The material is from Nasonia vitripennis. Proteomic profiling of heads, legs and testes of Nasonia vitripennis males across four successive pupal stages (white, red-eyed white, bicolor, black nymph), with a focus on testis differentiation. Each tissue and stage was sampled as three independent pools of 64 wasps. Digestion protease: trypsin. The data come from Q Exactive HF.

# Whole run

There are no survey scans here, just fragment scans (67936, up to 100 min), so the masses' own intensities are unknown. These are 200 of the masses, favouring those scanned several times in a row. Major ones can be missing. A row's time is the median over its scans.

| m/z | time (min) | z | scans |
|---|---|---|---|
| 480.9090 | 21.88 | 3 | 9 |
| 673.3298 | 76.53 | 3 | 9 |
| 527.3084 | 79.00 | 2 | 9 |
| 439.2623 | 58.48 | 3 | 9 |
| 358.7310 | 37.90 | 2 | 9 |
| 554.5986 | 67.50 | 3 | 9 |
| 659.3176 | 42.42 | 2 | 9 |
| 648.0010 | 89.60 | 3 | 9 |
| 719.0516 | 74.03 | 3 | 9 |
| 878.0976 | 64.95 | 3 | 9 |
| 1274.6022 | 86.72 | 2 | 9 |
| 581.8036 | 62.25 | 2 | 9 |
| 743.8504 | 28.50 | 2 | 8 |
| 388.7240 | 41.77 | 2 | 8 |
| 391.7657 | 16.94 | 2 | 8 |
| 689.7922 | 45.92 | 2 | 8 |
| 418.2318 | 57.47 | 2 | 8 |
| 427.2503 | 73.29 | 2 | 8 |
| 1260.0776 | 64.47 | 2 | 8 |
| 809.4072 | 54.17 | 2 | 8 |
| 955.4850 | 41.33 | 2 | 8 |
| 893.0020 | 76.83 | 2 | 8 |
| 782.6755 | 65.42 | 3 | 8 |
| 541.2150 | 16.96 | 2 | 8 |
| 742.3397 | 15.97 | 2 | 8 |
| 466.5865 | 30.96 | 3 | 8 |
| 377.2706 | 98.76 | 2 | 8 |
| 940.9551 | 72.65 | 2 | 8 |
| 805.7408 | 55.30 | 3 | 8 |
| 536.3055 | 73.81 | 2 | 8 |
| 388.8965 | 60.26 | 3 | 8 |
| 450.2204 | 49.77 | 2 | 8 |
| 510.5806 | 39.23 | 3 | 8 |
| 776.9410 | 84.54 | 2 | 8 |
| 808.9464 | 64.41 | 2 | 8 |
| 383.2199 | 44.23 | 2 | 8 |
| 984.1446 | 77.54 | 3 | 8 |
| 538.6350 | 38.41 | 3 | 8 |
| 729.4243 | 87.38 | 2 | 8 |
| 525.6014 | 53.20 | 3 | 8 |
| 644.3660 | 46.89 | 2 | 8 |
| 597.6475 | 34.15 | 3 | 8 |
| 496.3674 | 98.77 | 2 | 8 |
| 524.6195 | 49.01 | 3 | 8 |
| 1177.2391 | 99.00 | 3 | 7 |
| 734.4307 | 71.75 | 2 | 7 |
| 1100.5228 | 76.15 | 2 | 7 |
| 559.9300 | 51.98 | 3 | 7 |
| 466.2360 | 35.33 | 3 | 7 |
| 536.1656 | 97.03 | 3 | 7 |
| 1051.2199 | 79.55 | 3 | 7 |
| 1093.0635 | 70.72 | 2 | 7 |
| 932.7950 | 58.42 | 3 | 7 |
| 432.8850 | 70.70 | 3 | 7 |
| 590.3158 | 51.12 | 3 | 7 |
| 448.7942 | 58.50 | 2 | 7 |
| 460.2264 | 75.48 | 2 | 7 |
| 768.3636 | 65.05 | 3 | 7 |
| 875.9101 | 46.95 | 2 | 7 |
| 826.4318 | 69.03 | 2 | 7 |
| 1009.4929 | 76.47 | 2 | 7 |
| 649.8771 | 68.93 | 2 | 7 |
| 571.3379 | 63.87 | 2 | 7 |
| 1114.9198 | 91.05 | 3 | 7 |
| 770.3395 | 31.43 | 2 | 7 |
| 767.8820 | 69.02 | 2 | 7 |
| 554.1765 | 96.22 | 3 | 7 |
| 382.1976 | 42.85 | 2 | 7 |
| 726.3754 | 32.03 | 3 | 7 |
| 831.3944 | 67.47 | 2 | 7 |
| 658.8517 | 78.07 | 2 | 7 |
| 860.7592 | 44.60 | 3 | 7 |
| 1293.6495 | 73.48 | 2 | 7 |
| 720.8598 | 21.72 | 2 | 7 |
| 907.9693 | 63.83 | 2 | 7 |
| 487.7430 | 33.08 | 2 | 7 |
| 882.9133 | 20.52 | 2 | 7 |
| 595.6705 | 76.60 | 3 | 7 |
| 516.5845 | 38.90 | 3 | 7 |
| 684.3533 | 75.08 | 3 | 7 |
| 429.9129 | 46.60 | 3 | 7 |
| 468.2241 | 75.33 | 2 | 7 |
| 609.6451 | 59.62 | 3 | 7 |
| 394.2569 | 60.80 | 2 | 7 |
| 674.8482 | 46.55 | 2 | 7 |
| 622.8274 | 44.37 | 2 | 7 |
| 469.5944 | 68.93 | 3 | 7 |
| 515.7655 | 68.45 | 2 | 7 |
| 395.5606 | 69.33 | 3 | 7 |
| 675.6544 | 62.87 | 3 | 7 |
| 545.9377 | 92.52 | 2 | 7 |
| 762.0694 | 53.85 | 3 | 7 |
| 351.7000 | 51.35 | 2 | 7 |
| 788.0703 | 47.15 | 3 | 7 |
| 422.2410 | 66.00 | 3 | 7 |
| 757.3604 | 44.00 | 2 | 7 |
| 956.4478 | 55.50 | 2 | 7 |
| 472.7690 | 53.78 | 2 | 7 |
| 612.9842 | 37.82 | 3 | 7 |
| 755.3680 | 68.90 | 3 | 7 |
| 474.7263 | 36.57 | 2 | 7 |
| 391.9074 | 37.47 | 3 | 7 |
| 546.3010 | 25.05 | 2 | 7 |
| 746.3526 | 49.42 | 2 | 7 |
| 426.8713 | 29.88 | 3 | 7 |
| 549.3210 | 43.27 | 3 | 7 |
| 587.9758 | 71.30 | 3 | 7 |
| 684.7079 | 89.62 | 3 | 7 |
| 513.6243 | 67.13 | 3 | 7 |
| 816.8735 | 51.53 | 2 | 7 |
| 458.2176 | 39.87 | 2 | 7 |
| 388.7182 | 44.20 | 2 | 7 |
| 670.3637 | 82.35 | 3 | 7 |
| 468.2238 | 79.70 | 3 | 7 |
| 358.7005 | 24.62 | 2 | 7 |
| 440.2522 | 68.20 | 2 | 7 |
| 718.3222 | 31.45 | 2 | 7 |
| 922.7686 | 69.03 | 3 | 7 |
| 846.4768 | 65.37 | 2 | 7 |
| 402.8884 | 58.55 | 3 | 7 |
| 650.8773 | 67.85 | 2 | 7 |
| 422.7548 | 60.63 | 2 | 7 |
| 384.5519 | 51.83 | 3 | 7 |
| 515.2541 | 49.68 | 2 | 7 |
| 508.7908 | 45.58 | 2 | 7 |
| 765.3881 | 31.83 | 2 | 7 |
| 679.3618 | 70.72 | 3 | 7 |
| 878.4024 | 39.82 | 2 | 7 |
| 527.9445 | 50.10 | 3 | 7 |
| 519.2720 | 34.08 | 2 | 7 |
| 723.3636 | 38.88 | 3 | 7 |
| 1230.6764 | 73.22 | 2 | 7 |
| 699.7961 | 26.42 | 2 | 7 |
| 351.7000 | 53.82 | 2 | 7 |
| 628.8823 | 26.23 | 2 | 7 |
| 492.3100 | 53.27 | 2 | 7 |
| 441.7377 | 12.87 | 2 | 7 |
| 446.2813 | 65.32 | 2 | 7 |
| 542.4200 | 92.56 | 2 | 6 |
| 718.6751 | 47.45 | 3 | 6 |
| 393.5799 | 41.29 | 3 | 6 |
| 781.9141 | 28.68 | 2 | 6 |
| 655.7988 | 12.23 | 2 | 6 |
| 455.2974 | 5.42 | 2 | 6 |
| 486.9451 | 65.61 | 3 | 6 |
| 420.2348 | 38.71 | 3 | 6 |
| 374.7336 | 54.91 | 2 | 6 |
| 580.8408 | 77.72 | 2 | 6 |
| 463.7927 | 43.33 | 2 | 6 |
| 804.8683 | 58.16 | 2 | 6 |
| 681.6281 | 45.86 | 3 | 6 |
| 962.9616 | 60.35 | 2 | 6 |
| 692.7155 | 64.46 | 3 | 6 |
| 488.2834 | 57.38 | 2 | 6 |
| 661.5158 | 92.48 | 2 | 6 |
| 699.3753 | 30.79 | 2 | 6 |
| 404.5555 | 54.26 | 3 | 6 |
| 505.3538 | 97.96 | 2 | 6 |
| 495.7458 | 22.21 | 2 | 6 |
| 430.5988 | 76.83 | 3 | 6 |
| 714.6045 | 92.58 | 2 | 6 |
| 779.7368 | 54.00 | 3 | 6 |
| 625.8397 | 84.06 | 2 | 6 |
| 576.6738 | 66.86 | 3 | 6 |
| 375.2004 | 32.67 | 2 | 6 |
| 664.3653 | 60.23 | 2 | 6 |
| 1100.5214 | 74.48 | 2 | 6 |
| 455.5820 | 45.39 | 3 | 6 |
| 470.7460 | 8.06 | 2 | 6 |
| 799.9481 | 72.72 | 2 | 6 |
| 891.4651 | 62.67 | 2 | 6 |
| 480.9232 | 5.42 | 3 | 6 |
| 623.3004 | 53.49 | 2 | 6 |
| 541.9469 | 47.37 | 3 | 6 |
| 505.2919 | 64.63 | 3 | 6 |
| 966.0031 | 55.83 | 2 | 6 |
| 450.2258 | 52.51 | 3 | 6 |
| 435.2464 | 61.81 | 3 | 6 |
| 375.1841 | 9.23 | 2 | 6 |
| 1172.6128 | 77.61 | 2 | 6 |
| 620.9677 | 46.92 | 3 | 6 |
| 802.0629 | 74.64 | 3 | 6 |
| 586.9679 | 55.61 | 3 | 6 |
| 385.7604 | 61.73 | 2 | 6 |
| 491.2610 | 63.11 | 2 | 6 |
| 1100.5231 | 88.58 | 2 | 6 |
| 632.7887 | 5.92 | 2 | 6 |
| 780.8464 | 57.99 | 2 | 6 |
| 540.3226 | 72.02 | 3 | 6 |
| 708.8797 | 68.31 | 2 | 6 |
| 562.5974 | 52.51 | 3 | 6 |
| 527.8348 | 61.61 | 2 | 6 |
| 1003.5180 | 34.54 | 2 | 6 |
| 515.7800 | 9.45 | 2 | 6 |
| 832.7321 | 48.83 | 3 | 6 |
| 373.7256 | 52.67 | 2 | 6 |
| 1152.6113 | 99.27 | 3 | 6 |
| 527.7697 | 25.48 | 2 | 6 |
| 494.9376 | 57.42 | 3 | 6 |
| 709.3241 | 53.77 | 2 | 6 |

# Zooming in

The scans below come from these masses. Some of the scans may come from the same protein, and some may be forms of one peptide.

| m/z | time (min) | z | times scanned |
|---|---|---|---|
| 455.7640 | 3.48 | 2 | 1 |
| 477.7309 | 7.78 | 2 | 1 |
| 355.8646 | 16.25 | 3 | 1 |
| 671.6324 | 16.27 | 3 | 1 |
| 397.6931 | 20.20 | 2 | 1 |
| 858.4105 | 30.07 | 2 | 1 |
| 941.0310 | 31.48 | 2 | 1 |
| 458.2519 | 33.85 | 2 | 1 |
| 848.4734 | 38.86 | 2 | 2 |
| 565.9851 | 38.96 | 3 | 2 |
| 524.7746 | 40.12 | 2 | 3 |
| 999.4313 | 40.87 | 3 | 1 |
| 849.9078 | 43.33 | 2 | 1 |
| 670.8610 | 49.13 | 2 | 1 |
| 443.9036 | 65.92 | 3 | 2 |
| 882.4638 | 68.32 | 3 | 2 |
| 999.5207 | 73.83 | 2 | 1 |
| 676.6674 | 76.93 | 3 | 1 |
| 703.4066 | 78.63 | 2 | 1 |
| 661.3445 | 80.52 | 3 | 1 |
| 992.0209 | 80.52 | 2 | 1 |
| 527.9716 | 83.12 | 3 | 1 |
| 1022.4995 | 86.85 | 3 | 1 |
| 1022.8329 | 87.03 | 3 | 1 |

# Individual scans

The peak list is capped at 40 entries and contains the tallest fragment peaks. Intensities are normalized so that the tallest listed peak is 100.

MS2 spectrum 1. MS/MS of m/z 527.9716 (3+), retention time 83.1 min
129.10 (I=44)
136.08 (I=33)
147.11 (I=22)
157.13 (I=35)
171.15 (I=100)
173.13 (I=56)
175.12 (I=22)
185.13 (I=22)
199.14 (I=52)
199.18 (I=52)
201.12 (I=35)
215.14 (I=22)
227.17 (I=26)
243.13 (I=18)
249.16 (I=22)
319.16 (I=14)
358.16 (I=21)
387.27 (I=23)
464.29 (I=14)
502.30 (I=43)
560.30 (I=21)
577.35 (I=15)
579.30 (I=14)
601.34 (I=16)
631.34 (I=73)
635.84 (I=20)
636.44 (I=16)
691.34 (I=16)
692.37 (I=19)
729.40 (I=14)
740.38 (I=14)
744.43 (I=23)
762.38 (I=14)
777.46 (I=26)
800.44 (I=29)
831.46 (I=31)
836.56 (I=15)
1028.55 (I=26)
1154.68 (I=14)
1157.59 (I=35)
Identified fragments:
147.11: y1+
464.29: y4+
601.34: y5+
729.40: y6+
800.44: y7+
1028.55: y9+
1157.59: y10+
579.30: y10++
635.84: y11++
199.14: b2+
129.10: y1-H2O+
171.15: a2+
358.16: internal-LED
Possible sequences:
  VVILEDLAQHFGLK (99%)
Protein: DDRGK domain-containing protein 1 (100120755, A0A7M7G9M6)
Likely co-fragmented peptide: NFAEIEIAMAAVGDK (3+), giving y3+ 319.16, y6+ 560.30, y7+ 691.34, y8+ 762.38

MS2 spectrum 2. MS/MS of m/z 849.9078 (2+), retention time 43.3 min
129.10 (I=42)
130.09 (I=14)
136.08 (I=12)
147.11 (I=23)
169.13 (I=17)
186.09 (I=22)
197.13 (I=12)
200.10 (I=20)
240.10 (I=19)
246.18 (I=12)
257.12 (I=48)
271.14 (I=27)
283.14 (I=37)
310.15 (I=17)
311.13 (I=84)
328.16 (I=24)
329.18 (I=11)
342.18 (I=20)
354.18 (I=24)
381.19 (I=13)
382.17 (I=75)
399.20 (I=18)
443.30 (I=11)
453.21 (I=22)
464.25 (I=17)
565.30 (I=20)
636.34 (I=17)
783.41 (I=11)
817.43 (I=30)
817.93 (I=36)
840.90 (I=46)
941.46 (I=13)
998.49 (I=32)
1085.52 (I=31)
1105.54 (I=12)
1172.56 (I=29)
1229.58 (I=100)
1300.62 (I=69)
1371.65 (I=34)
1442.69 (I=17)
Identified fragments:
147.11: y1+
246.18: y2+
464.25: y4+
565.30: y5+
636.34: y6+
783.41: y7+
998.49: y10+
1085.52: y11+
1172.56: y12+
1229.58: y13+
1300.62: y14+
1371.65: y15+
1442.69: y16+
186.09: b2+
257.12: b3+
328.16: b4+
399.20: b5+
129.10: y1-H2O+
130.09: y1-NH3+
240.10: b3-NH3+
310.15: b4-H2O+
311.13: b4-NH3+
381.19: b5-H2O+
382.17: b5-NH3+
453.21: b6-NH3+
840.90: precursor-H2O++
200.10: internal-GAA
271.14: internal-GAAA
Possible sequences:
  QGAAAAGSSGGTFATSMVK (99%)
Protein: Uncharacterized protein (A0A7M7GGM1)

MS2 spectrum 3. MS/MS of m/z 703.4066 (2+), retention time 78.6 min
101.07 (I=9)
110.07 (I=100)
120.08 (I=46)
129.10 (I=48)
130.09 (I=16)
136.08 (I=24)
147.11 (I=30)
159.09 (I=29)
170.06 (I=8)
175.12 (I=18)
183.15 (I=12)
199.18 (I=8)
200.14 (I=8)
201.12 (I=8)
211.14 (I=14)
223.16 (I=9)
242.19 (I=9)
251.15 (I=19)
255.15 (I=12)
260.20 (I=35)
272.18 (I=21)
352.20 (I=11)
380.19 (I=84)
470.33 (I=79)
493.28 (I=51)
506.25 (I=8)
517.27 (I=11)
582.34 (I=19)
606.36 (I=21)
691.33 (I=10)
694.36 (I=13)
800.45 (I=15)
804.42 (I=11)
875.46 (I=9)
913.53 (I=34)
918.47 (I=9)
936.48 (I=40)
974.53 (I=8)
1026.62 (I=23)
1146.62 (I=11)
Identified fragments:
147.11: y1+
260.20: y2+
470.33: y4+
800.45: y7+
913.53: y8+
1026.62: y9+
582.34: y10++
380.19: b3+
493.28: b4+
606.36: b5+
936.48: b8+
517.27: b9++
1146.62: b10+
129.10: y1-H2O+
130.09: y1-NH3+
242.19: y2-H2O+
804.42: b7-NH3+
918.47: b8-H2O+
352.20: a3+
183.15: internal-PI-CO
211.14: internal-PI
223.16: internal-IH-CO
251.15: internal-IH
110.07: immonium H
Possible sequences:
  [Acetyl]-SIHLLNTDPILK (99%)
Protein: Complex I-15 kDa (A0A7M7Q3F0)

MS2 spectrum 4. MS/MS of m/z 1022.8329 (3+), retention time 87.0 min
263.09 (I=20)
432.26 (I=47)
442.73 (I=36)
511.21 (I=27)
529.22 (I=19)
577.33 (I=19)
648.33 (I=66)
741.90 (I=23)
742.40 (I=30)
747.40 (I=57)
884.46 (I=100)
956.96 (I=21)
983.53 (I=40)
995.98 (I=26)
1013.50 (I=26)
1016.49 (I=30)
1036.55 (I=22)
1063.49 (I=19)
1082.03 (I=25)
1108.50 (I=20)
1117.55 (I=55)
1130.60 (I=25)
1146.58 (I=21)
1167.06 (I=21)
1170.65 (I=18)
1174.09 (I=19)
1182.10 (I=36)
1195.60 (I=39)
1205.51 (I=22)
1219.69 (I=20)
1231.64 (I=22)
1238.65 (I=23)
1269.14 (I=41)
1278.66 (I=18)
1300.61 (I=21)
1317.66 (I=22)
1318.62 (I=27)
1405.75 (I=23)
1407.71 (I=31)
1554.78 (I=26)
Identified fragments:
432.26: y4+
648.33: y6+
747.40: y7+
884.46: y8+
442.73: y8++
983.53: y9+
1130.60: y10+
1231.64: y11+
956.96: y17++
1013.50: y18++
1082.03: y19++
1117.55: y20++
1195.60: y22++
1269.14: y23++
529.22: b5+
1300.61: b12+
511.21: b5-H2O+
1016.49: precursor-H2O+++
Possible sequences:
  EGENVFGVAHIFASFNDTFVHVTDLSGR via the M+1 peak (99%)
Protein: 40S ribosomal protein S14 (100118332, A0A7M7G7M3)

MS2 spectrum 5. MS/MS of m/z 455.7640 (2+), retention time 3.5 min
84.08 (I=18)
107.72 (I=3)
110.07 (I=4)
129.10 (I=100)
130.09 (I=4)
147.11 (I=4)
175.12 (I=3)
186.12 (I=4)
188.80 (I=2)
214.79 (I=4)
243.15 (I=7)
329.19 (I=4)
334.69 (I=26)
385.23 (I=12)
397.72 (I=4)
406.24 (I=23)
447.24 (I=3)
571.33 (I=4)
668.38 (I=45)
Identified fragments:
175.12: y1+
329.19: y3+
571.33: y6+
668.38: y7+
334.69: y7++
243.15: b3+
84.08: immonium K-NH3
Possible sequences:
  GGKPGGKPGR (85%)
Protein: RRM domain-containing protein (A0A7M6UUY5)

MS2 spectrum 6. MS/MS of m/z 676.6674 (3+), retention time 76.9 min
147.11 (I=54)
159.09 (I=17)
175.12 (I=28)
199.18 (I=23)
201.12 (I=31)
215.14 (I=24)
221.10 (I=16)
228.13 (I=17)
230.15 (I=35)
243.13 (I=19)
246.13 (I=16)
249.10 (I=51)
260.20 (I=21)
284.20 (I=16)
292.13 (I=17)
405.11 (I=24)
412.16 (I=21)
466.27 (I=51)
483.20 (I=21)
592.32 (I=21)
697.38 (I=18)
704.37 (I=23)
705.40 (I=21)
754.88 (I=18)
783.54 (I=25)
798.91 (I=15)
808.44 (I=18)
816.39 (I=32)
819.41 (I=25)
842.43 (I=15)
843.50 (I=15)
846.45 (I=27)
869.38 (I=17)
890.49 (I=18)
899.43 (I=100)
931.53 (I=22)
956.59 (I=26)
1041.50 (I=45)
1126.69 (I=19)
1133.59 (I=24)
Identified fragments:
147.11: y1+
260.20: y2+
931.53: y7+
466.27: y7++
1133.59: y9+
697.38: y11++
754.88: y12++
819.41: y13++
899.43: y14++
230.15: b2+
405.11: internal-C[Carbamidomethyl]ED
Possible sequences:
  TKC[Carbamidomethyl]EDFISDLREC[Carbamidomethyl]LLK via the M+1 peak (99%)
Protein: Complex I-15 kDa (A0A7M7Q3F0)

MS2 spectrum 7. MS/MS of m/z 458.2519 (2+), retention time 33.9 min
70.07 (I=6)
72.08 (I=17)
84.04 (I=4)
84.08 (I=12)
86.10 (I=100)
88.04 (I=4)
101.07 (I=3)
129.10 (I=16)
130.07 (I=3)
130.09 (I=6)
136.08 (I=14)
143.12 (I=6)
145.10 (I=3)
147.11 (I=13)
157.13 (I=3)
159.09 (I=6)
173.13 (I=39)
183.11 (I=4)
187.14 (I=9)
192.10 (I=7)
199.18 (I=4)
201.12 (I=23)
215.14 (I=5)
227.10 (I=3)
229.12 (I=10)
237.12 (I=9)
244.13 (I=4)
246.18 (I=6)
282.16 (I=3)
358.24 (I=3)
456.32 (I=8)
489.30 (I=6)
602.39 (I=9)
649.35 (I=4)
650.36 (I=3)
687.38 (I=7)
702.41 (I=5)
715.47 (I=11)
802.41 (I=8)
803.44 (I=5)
Identified fragments:
147.11: y1+
246.18: y2+
456.32: y4+
687.38: y6+
802.41: y7+
229.12: b2+
129.10: y1-H2O+
130.09: y1-NH3+
201.12: a2+
70.07: immonium P
72.08: immonium V
84.08: immonium K-NH3
86.10: immonium L/I
88.04: immonium D
Possible sequences:
  IDAC[Carbamidomethyl]PIVK (99%)
Protein: Uncharacterized protein (A0A7M7GGM1)

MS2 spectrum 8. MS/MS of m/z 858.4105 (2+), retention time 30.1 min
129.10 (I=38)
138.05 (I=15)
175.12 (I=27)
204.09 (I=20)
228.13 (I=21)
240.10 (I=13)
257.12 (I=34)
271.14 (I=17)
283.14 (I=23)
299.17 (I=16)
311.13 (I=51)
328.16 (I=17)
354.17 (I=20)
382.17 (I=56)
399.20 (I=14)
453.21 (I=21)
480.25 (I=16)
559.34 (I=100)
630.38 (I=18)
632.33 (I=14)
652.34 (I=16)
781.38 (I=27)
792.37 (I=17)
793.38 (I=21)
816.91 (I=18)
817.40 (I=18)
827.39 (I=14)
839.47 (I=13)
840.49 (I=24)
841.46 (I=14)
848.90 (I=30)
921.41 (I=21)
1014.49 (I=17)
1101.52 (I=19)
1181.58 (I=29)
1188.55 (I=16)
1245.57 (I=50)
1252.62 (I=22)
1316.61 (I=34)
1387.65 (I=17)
Identified fragments:
480.25: y4+
652.34: y6+
1014.49: y10+
1101.52: y11+
1188.55: y12+
1245.57: y13+
1316.61: y14+
1387.65: y15+
257.12: b3+
328.16: b4+
399.20: b5+
129.10: y1-H2O+
781.38: y7-H2O+
1181.58: y13-CH4SO+
1252.62: y14-CH4SO+
240.10: b3-NH3+
311.13: b4-NH3+
382.17: b5-NH3+
453.21: b6-NH3+
848.90: precursor-H2O++
271.14: internal-GAAA
Possible sequences:
  QGAAAAGSSGGTFATSM[Oxidation]VK via the M+1 peak (99%)
Protein: Uncharacterized protein (A0A7M7GGM1)

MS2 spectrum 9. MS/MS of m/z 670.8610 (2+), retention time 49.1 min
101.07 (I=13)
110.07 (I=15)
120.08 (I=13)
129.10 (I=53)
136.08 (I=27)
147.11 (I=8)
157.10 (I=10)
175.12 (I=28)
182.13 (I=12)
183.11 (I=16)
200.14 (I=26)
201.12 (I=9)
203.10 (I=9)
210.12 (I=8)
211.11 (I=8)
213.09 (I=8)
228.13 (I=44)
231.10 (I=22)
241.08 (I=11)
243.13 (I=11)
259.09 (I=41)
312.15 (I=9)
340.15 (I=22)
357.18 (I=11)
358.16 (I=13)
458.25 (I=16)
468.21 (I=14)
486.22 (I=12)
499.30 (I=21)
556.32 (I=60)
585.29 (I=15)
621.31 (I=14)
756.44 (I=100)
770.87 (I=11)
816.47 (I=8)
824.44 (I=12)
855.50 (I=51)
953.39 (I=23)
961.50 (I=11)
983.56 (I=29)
Identified fragments:
175.12: y1+
499.30: y4+
556.32: y5+
756.44: y7+
855.50: y8+
983.56: y9+
259.09: b2+
358.16: b3+
486.22: b4+
585.29: b5+
241.08: b2-H2O+
340.15: b3-H2O+
468.21: b4-H2O+
231.10: a2+
183.11: internal-SL-H2O
200.14: internal-VQ-CO
201.12: internal-SL
228.13: internal-VQ
357.18: internal-EVQ
101.07: immonium Q
Possible sequences:
  EEVQVSLGPQVR (99%)
Protein: 40S ribosomal protein S14 (100118332, A0A7M7G7M3)

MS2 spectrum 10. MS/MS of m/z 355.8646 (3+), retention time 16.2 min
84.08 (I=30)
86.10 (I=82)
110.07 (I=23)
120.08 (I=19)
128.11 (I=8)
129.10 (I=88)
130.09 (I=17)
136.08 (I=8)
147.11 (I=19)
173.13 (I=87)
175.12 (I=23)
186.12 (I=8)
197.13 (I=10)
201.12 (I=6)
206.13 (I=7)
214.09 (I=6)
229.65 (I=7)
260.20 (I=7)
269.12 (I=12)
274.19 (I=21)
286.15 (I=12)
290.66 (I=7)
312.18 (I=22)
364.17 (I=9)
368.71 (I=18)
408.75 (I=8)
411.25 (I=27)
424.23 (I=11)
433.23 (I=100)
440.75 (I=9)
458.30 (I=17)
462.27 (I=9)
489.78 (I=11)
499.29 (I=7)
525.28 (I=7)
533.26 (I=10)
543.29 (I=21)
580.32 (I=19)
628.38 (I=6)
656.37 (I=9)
Identified fragments:
175.12: y1+
580.32: y6+
290.66: y6++
368.71: y7++
433.23: y8++
489.78: y9++
201.12: b2+
424.23: y8-H2O++
173.13: a2+
286.15: internal-ER
86.10: immonium L/I
Possible sequences:
  SIERPGGPPR (99%)
Protein: Uncharacterized protein (A0A7M7GGM1)

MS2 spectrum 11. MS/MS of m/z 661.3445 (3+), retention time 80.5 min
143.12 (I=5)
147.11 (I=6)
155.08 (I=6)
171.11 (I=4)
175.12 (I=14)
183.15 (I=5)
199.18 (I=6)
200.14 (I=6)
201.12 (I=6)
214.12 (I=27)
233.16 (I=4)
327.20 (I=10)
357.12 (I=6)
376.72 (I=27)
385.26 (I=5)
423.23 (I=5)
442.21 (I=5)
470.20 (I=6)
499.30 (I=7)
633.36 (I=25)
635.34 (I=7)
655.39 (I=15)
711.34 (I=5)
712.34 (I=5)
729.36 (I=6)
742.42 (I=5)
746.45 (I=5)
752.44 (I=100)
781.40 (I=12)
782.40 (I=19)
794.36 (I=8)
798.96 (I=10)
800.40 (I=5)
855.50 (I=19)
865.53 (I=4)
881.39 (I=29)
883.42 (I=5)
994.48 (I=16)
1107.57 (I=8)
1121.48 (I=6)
Identified fragments:
175.12: y1+
385.26: y3+
499.30: y4+
655.39: y6+
752.44: y7+
376.72: y7++
865.53: y8+
729.36: b6+
800.40: b7+
357.12: b3-H2O+
470.20: b4-H2O+
711.34: b6-H2O+
712.34: b6-NH3+
155.08: internal-PG
214.12: internal-VN
Possible sequences:
  EMNIQLATSEIPGVNPIR (90%)
Protein: RRM domain-containing protein (A0A7M6UUY5)
Likely co-fragmented peptide: IPKDMYEDELIPLFEK (3+), giving y1+ 147.11, y3+ 423.23, y5+ 633.36, y6+ 746.45, b9+ 1121.48

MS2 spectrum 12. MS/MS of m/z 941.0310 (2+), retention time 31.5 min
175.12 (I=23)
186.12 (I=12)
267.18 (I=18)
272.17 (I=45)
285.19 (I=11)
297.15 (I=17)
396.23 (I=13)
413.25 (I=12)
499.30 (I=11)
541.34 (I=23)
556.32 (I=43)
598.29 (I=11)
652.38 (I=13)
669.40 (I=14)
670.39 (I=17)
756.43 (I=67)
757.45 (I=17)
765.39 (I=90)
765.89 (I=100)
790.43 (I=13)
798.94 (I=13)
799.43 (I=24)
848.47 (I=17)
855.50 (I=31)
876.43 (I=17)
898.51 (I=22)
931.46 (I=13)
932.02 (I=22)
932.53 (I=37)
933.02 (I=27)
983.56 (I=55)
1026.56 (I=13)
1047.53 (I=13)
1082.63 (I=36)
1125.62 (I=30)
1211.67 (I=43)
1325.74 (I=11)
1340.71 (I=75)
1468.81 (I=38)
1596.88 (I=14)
Compared with scan 9, the neutral mass is about 540.34 Da heavier. Recurring here: that scan's y1+, y4+, y5+, y7+, y8+ and y9+. Shifted by that mass: that scan's b2+ to 799.43 (b7+ here), b4+ to 1026.56 (b9+ here), b5+ to 1125.62 (b10+ here).
Identified fragments:
175.12: y1+
499.30: y4+
556.32: y5+
669.40: y6+
756.43: y7+
855.50: y8+
983.56: y9+
1082.63: y10+
1211.67: y11+
1340.71: y12+
1468.81: y13+
1596.88: y14+
798.94: y14++
848.47: y15++
186.12: b2+
285.19: b3+
413.25: b4+
541.34: b5+
670.39: b6+
799.43: b7+
1026.56: b9+
1125.62: b10+
1325.74: b12+
790.43: y14-NH3++
267.18: b3-H2O+
396.23: b4-NH3+
652.38: b6-H2O+
932.02: precursor-H2O++
932.53: precursor-H2O++ M+1
Possible sequences:
  GKVQKEEVQVSLGPQVR (99%)
Protein: 40S ribosomal protein S14 (100118332, A0A7M7G7M3)

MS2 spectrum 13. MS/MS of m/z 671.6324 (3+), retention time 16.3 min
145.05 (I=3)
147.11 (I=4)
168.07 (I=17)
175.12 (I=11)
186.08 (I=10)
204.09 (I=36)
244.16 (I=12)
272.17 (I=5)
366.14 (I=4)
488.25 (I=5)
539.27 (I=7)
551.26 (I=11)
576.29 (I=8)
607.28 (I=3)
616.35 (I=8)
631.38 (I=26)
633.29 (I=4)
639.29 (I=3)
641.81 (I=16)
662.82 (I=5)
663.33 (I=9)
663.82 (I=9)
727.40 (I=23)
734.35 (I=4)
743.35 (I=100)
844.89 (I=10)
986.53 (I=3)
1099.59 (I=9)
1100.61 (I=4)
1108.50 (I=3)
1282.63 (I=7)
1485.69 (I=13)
Identified fragments: no assignments
Possible sequences: not identified

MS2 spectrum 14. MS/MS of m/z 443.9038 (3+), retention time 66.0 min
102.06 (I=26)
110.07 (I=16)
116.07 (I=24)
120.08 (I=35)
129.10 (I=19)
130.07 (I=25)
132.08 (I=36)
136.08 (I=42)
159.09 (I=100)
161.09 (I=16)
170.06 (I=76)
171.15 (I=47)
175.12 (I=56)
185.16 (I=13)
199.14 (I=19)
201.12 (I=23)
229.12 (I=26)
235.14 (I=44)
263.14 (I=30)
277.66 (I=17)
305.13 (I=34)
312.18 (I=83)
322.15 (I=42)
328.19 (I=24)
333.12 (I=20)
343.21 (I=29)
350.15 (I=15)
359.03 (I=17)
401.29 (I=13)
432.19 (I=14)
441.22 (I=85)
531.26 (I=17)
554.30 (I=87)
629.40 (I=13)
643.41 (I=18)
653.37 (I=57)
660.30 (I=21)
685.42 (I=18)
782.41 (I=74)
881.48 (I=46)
Identified fragments:
175.12: y1+
312.18: y2+
441.22: y3+
554.30: y4+
277.66: y4++
653.37: y5+
782.41: y6+
881.48: y7+
350.15: b2+
322.15: a2+
171.15: internal-VV-CO
199.14: internal-VV
201.12: internal-VE-CO
229.12: internal-VE
235.14: internal-YV-CO
263.14: internal-YV
328.19: internal-VVE
102.06: immonium E
110.07: immonium H
136.08: immonium Y
159.09: immonium W
Possible sequences:
  WYVVEVIEHR (99%)
Protein: Uncharacterized protein (A0A7M7GGM1)

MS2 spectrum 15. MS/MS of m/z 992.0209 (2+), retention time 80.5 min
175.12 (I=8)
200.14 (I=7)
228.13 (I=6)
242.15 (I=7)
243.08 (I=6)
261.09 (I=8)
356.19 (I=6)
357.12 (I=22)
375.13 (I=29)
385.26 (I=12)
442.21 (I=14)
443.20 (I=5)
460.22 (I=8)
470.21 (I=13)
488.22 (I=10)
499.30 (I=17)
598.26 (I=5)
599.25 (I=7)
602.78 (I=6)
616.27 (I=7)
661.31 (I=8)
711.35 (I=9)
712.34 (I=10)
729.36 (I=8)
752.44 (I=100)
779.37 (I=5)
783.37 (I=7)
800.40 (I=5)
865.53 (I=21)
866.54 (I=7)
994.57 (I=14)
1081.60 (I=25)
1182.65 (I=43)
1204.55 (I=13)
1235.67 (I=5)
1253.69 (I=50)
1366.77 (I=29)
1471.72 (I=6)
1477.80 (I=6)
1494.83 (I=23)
Identified fragments:
175.12: y1+
385.26: y3+
499.30: y4+
752.44: y7+
865.53: y8+
994.57: y9+
1081.60: y10+
1182.65: y11+
1253.69: y12+
1366.77: y13+
1494.83: y14+
261.09: b2+
375.13: b3+
488.22: b4+
616.27: b5+
729.36: b6+
800.40: b7+
1235.67: y12-H2O+
1477.80: y14-NH3+
243.08: b2-H2O+
357.12: b3-H2O+
470.21: b4-H2O+
599.25: b5-NH3+
711.35: b6-H2O+
712.34: b6-NH3+
783.37: b7-NH3+
460.22: a4+
200.14: internal-NI-CO
228.13: internal-NI
242.15: internal-IQ
356.19: internal-NIQ
Possible sequences:
  EMNIQLATSEIPGVNPIR via the M+1 peak (99%)
Protein: RRM domain-containing protein (A0A7M6UUY5)

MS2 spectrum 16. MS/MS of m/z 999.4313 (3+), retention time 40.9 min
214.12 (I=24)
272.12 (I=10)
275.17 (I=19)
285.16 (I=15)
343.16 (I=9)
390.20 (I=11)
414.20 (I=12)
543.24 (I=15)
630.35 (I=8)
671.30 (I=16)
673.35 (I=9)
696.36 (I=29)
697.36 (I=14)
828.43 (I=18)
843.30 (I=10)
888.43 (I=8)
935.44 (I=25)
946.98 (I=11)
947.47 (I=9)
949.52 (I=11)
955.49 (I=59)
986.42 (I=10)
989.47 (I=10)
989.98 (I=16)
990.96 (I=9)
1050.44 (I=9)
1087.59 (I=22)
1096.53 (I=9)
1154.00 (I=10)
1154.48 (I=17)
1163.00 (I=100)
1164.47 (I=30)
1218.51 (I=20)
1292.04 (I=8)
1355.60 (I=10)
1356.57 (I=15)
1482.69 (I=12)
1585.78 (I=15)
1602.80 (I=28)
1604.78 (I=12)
Identified fragments:
275.17: y3+
390.20: y4+
888.43: y9+
1096.53: y11+
1482.69: y15+
1050.44: y20++
1163.00: y22++
214.12: b3+
285.16: b4+
414.20: b5+
543.24: b6+
671.30: b7+
1154.00: y22-H2O++
1154.48: y22-NH3++
1218.51: y23-NH3++
272.12: internal-AAE
343.16: internal-AAAE
Possible sequences:
  AAAAEEQPQEDEEDGAEEAHNAEALDAGK via the M+1 peak (90%)
Protein: DDRGK domain-containing protein 1 (100120755, A0A7M7G9M6)

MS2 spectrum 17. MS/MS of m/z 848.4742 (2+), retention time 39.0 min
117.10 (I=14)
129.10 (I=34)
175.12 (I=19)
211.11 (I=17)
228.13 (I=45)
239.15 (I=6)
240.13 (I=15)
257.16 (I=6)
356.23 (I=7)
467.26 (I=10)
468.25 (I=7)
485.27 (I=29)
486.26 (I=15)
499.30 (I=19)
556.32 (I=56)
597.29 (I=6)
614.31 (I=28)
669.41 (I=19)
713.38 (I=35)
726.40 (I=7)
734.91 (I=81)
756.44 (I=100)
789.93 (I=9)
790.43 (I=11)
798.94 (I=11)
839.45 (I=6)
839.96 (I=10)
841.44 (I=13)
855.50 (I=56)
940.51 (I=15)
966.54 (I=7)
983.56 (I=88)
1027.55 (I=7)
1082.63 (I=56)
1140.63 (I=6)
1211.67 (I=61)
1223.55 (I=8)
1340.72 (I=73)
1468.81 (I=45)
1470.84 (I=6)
Relative to scan 12, the neutral mass is about 185.11 Da lighter. Recurring here: scan 12's y7+, y8+, y9+, y10+, y11+, y12+, y13+ and y14++. Moved by the same mass: scan 12's b4+ to 228.13 (b2+ here), b5+ to 356.23 (b3+ here), b6+ to 485.27 (b4+ here), b7+ to 614.31 (b5+ here), b9+ to 841.44 (b7+ here).
Identified fragments:
175.12: y1+
499.30: y4+
556.32: y5+
669.41: y6+
756.44: y7+
855.50: y8+
983.56: y9+
1082.63: y10+
1211.67: y11+
1340.72: y12+
1468.81: y13+
734.91: y13++
798.94: y14++
228.13: b2+
356.23: b3+
485.27: b4+
614.31: b5+
713.38: b6+
841.44: b7+
940.51: b8+
1140.63: b10+
257.16: y2-NH3+
966.54: y9-NH3+
789.93: y14-H2O++
790.43: y14-NH3++
211.11: b2-NH3+
467.26: b4-H2O+
597.29: b5-NH3+
839.96: precursor-NH3++
Possible sequences:
  VQKEEVQVSLGPQVR (99%)
Protein: 40S ribosomal protein S14 (100118332, A0A7M7G7M3)

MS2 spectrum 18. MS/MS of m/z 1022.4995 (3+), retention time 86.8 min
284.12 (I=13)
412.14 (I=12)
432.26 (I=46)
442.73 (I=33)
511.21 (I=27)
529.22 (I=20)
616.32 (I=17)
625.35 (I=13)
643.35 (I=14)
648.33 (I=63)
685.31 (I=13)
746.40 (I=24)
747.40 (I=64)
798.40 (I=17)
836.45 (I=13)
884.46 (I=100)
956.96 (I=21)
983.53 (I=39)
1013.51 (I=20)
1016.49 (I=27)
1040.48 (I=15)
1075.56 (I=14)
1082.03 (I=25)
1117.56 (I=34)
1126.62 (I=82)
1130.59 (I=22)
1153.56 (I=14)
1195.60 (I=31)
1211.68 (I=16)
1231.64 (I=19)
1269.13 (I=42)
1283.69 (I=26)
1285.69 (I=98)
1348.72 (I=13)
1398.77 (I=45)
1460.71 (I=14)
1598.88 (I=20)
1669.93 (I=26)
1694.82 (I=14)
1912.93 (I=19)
Identified fragments:
432.26: y4+
648.33: y6+
747.40: y7+
884.46: y8+
442.73: y8++
983.53: y9+
1130.59: y10+
1231.64: y11+
616.32: y11++
1460.71: y13+
1694.82: y15+
1912.93: y17+
956.96: y17++
1013.51: y18++
1082.03: y19++
1117.56: y20++
1195.60: y22++
1269.13: y23++
529.22: b5+
1040.48: b10+
1153.56: b11+
412.14: b4-H2O+
511.21: b5-H2O+
1016.49: precursor-H2O+++
Possible sequences:
  EGENVFGVAHIFASFNDTFVHVTDLSGR (99%)
Protein: 40S ribosomal protein S14 (100118332, A0A7M7G7M3)
Likely co-fragmented peptide: SLATEGSGLPADSLVASILPITLDTPMNRK (3+), giving y6+ 746.40, y9+ 1075.56, y11+ 1285.69, y12+ 1398.77, y14+ 1598.88, y15+ 1669.93

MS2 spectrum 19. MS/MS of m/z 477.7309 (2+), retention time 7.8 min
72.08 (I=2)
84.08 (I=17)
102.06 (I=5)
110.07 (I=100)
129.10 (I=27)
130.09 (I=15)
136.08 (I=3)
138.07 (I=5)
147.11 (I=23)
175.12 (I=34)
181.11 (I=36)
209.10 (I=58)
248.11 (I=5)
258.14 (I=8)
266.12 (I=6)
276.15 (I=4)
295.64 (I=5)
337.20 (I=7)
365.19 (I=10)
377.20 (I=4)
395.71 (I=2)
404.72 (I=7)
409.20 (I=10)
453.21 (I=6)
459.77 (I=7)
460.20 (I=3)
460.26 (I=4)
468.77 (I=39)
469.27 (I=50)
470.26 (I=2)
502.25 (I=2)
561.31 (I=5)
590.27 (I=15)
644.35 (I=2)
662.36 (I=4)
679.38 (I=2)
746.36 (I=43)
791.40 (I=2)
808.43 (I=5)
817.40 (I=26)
Identified fragments:
175.12: y1+
453.21: y3+
590.27: y4+
295.64: y4++
746.36: y6+
817.40: y7+
409.20: y7++
209.10: b2+
266.12: b3+
365.19: b4+
502.25: b5+
248.11: b3-H2O+
181.11: a2+
337.20: a4+
72.08: immonium V
110.07: immonium H
136.08: immonium Y
Possible sequences:
  HAGVHYDR (99%)
Protein: RRM domain-containing protein (A0A7M6UUY5)

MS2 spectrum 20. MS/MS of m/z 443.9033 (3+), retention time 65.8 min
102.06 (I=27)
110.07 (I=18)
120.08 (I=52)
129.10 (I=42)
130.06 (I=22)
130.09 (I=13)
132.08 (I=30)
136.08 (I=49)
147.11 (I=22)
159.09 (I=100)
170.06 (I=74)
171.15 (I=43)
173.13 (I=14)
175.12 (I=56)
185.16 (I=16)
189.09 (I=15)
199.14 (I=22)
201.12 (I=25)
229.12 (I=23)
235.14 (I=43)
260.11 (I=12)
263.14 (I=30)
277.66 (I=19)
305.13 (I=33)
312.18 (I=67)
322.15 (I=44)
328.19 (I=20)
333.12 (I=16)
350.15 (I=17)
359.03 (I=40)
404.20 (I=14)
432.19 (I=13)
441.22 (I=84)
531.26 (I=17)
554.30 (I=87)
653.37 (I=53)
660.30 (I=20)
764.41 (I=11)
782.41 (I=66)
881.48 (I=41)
The same precursor as scan 14 and at about the same time. Shared peaks include that scan's y1+, y2+, y3+, y4+, y4++, y5+, y6+ and y7+.
Identified fragments:
175.12: y1+
312.18: y2+
441.22: y3+
554.30: y4+
277.66: y4++
653.37: y5+
782.41: y6+
881.48: y7+
350.15: b2+
764.41: y6-H2O+
322.15: a2+
171.15: internal-VV-CO
199.14: internal-VV
201.12: internal-VE-CO
229.12: internal-VE
235.14: internal-YV-CO
263.14: internal-YV
328.19: internal-VVE
102.06: immonium E
110.07: immonium H
136.08: immonium Y
159.09: immonium W
Possible sequences:
  WYVVEVIEHR (99%)
Protein: Uncharacterized protein (A0A7M7GGM1)

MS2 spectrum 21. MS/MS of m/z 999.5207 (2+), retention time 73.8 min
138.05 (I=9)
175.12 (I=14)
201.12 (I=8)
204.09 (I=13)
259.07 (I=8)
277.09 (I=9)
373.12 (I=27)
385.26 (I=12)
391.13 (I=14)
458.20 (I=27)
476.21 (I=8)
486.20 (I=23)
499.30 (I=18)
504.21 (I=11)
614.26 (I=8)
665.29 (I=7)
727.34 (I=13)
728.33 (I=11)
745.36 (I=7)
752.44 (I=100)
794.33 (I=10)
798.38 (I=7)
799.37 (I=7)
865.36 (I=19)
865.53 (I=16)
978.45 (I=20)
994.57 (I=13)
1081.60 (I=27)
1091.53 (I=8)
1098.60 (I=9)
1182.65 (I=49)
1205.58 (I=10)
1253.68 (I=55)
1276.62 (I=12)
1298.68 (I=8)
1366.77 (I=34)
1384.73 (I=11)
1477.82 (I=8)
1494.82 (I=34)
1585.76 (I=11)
Compared with scan 11, this peptide measures about 16.02 Da heavier. Shared peaks include scan 11's y1+, y3+, y4+ and y7+.
Identified fragments:
175.12: y1+
385.26: y3+
499.30: y4+
752.44: y7+
994.57: y9+
1081.60: y10+
1182.65: y11+
1253.68: y12+
1366.77: y13+
1494.82: y14+
277.09: b2+
391.13: b3+
504.21: b4+
745.36: b6+
259.07: b2-H2O+
373.12: b3-H2O+
486.20: b4-H2O+
614.26: b5-H2O+
727.34: b6-H2O+
728.33: b6-NH3+
798.38: b7-H2O+
799.37: b7-NH3+
476.21: a4+
Possible sequences:
  EM[Oxidation]NIQLATSEIPGVNPIR (99%)
Protein: RRM domain-containing protein (A0A7M6UUY5)

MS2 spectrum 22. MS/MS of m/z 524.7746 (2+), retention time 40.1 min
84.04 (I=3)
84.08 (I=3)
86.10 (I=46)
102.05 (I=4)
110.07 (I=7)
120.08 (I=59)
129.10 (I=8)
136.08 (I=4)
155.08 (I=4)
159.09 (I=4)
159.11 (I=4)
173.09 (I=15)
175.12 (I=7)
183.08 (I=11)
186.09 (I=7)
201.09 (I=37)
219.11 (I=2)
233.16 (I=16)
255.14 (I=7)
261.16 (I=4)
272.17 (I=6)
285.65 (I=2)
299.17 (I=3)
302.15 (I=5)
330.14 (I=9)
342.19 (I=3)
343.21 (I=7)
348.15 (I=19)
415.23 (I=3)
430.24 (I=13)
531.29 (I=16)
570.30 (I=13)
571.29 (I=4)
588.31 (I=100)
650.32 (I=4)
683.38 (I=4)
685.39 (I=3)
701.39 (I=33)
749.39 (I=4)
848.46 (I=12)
Identified fragments:
175.12: y1+
272.17: y2+
343.21: y3+
430.24: y4+
531.29: y5+
588.31: y6+
701.39: y7+
848.46: y8+
201.09: b2+
348.15: b3+
255.14: y2-NH3+
570.30: y6-H2O+
285.65: y6-H2O++
683.38: y7-H2O+
342.19: y7-H2O++
183.08: b2-H2O+
330.14: b3-H2O+
102.05: a1+
173.09: a2+
219.11: internal-AF
233.16: internal-FL-CO
261.16: internal-FL
84.04: immonium E-H2O
86.10: immonium L/I
120.08: immonium F
Possible sequences:
  EAFLGTSAPR (99%)
Protein: RRM domain-containing protein (A0A7M6UUY5)

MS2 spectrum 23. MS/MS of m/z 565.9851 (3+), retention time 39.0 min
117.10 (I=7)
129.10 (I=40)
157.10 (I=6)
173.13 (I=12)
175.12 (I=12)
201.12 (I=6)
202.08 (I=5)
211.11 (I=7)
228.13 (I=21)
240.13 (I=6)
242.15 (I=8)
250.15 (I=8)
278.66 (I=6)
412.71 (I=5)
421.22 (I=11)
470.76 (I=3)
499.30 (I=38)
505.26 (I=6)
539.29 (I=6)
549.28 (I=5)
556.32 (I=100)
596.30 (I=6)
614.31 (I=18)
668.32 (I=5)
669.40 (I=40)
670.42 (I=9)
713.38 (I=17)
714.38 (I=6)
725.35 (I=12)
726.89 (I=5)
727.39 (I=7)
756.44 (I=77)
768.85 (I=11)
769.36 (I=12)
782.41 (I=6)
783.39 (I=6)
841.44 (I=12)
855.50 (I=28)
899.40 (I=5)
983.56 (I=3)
Same neutral mass as scan 17, in a different charge state and at about the same time. Recurring here: scan 17's b7+, y1+, y4+, y5+, y6+, y7+, y8+ and y9+.
Identified fragments:
175.12: y1+
499.30: y4+
250.15: y4++
556.32: y5+
278.66: y5++
669.40: y6+
756.44: y7+
855.50: y8+
983.56: y9+
228.13: b2+
614.31: b5+
713.38: b6+
841.44: b7+
421.22: b7++
470.76: b8++
539.29: y5-NH3+
211.11: b2-NH3+
596.30: b5-H2O+
412.71: b7-NH3++
505.26: b9-H2O++
173.13: internal-SL-CO
201.12: internal-SL
Possible sequences:
  VQKEEVQVSLGPQVR (99%)
Protein: 40S ribosomal protein S14 (100118332, A0A7M7G7M3)

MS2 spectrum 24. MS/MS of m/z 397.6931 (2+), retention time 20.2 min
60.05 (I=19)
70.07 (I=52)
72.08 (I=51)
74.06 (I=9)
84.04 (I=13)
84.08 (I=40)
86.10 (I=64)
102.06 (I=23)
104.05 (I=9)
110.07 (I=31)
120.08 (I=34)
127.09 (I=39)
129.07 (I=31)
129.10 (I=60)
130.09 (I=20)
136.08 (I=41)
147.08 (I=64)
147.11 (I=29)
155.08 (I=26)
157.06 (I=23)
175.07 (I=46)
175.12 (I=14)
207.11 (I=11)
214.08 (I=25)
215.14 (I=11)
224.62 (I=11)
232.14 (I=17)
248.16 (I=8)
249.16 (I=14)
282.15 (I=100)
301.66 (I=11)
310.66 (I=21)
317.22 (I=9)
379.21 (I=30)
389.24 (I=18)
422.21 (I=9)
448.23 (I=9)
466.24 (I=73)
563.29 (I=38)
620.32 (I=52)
Identified fragments:
175.12: y1+
232.14: y2+
379.21: y3+
466.24: y4+
563.29: y5+
282.15: y5++
620.32: y6+
310.66: y6++
175.07: b2+
448.23: y4-H2O+
224.62: y4-H2O++
301.66: y6-H2O++
157.06: b2-H2O+
214.08: b3-H2O+
60.05: a1+
147.08: a2+
127.09: internal-GP-CO
155.08: internal-GP
70.07: immonium P
120.08: immonium F
Possible sequences:
  SSGPSFGR (99%)
Protein: RRM domain-containing protein (A0A7M6UUY5)

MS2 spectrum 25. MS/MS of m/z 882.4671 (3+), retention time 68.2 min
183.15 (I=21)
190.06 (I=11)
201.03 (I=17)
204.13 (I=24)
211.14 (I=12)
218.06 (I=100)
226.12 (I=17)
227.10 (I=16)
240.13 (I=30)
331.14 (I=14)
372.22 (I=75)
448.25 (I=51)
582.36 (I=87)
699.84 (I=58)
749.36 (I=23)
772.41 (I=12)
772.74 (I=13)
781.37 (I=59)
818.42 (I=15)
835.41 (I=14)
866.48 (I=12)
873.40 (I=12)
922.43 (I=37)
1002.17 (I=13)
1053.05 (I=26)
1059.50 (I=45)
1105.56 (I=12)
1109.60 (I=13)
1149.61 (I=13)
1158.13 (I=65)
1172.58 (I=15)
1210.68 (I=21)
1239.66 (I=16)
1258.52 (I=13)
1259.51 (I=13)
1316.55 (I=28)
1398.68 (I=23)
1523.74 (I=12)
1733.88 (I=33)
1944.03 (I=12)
Identified fragments:
372.22: y3+
582.36: y5+
1210.68: y11+
1053.05: y21++
1109.60: y22++
1158.13: y23++
772.41: y23+++
218.06: b2+
331.14: b3+
1944.03: y19-NH3+
1149.61: y23-NH3++
190.06: a2+
Possible sequences:
  GC[Carbamidomethyl]IPLGSGVDGTHAISNSQLVPLPQK (90%)
Protein: Microtubule-associated protein RP/EB family member 1 (100116194, A0A7M7HDY7)
Likely co-fragmented peptide: SDYPELHSSWNPFGK (2+), giving y2+ 204.13, y4+ 448.25, y7+ 835.41, y9+ 1059.50, y10+ 1172.58, b11+ 1316.55, y12+ 1398.68

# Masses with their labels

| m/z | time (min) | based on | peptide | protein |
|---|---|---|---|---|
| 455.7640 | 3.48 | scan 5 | GGKPGGKPGR | RRM domain-containing protein (A0A7M6UUY5) |
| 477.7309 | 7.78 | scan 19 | HAGVHYDR | RRM domain-containing protein (A0A7M6UUY5) |
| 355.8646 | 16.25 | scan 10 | SIERPGGPPR | Uncharacterized protein (A0A7M7GGM1) |
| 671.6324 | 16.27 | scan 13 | unassigned | - |
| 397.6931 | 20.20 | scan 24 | SSGPSFGR | RRM domain-containing protein (A0A7M6UUY5) |
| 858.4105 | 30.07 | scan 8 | QGAAAAGSSGGTFATSM[Oxidation]VK via the M+1 peak | Uncharacterized protein (A0A7M7GGM1) |
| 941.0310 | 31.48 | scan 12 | GKVQKEEVQVSLGPQVR | 40S ribosomal protein S14 (A0A7M7G7M3) |
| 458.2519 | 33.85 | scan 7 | IDAC[Carbamidomethyl]PIVK | Uncharacterized protein (A0A7M7GGM1) |
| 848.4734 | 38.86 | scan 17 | VQKEEVQVSLGPQVR | 40S ribosomal protein S14 (A0A7M7G7M3) |
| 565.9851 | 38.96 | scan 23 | VQKEEVQVSLGPQVR | 40S ribosomal protein S14 (A0A7M7G7M3) |
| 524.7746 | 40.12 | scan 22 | EAFLGTSAPR | RRM domain-containing protein (A0A7M6UUY5) |
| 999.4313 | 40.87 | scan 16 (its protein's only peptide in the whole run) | AAAAEEQPQEDEEDGAEEAHNAEALDAGK via the M+1 peak | DDRGK domain-containing protein 1 (A0A7M7G9M6) (rests on one peptide) |
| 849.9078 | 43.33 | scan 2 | QGAAAAGSSGGTFATSMVK | Uncharacterized protein (A0A7M7GGM1) |
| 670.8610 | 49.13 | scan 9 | EEVQVSLGPQVR | 40S ribosomal protein S14 (A0A7M7G7M3) |
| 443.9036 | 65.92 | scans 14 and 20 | WYVVEVIEHR | Uncharacterized protein (A0A7M7GGM1) |
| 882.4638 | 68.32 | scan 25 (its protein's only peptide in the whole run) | GC[Carbamidomethyl]IPLGSGVDGTHAISNSQLVPLPQK | Microtubule-associated protein RP/EB family member 1 (A0A7M7HDY7) (rests on one peptide) |
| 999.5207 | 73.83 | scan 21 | EM[Oxidation]NIQLATSEIPGVNPIR | RRM domain-containing protein (A0A7M6UUY5) |
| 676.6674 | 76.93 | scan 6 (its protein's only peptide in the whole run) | TKC[Carbamidomethyl]EDFISDLREC[Carbamidomethyl]LLK via the M+1 peak | Complex I-15 kDa (A0A7M7Q3F0) (rests on one peptide) |
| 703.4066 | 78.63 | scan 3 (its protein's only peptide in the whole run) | [Acetyl]-SIHLLNTDPILK | Complex I-15 kDa (A0A7M7Q3F0) (rests on one peptide) |
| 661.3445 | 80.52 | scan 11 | EMNIQLATSEIPGVNPIR | RRM domain-containing protein (A0A7M6UUY5) |
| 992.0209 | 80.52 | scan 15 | EMNIQLATSEIPGVNPIR via the M+1 peak | RRM domain-containing protein (A0A7M6UUY5) |
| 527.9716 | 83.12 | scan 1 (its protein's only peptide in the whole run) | VVILEDLAQHFGLK | DDRGK domain-containing protein 1 (A0A7M7G9M6) (rests on one peptide) |
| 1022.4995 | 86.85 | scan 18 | EGENVFGVAHIFASFNDTFVHVTDLSGR | 40S ribosomal protein S14 (A0A7M7G7M3) |
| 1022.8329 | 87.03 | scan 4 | EGENVFGVAHIFASFNDTFVHVTDLSGR via the M+1 peak | 40S ribosomal protein S14 (A0A7M7G7M3) |

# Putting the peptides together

- Scans 1 and 16: 2 peptides of DDRGK domain-containing protein 1 (100120755, A0A7M7G9M6). These scans cover residues 62-90 and 201-214 of its 288 residues.
- Scans 2, 7, 8, 10, 14 and 20: 4 peptides of Uncharacterized protein (A0A7M7GGM1). These scans cover residues 51-60, 65-91 and 94-103 of its 243 residues.
- Scans 3 and 6: 2 peptides of Complex I-15 kDa (A0A7M7Q3F0). These scans cover residues 22-33 and 71-86 of its 122 residues.
- Scans 4, 9, 12, 17, 18 and 23: 4 peptides of 40S ribosomal protein S14 (100118332, A0A7M7G7M3). These scans cover residues 6-50 of its 151 residues.
- Scans 5, 11, 15, 19, 21, 22 and 24: 5 peptides of RRM domain-containing protein (A0A7M6UUY5). These scans cover residues 72-79, 87-96, 133-140, 174-191 and 231-240 of its 270 residues.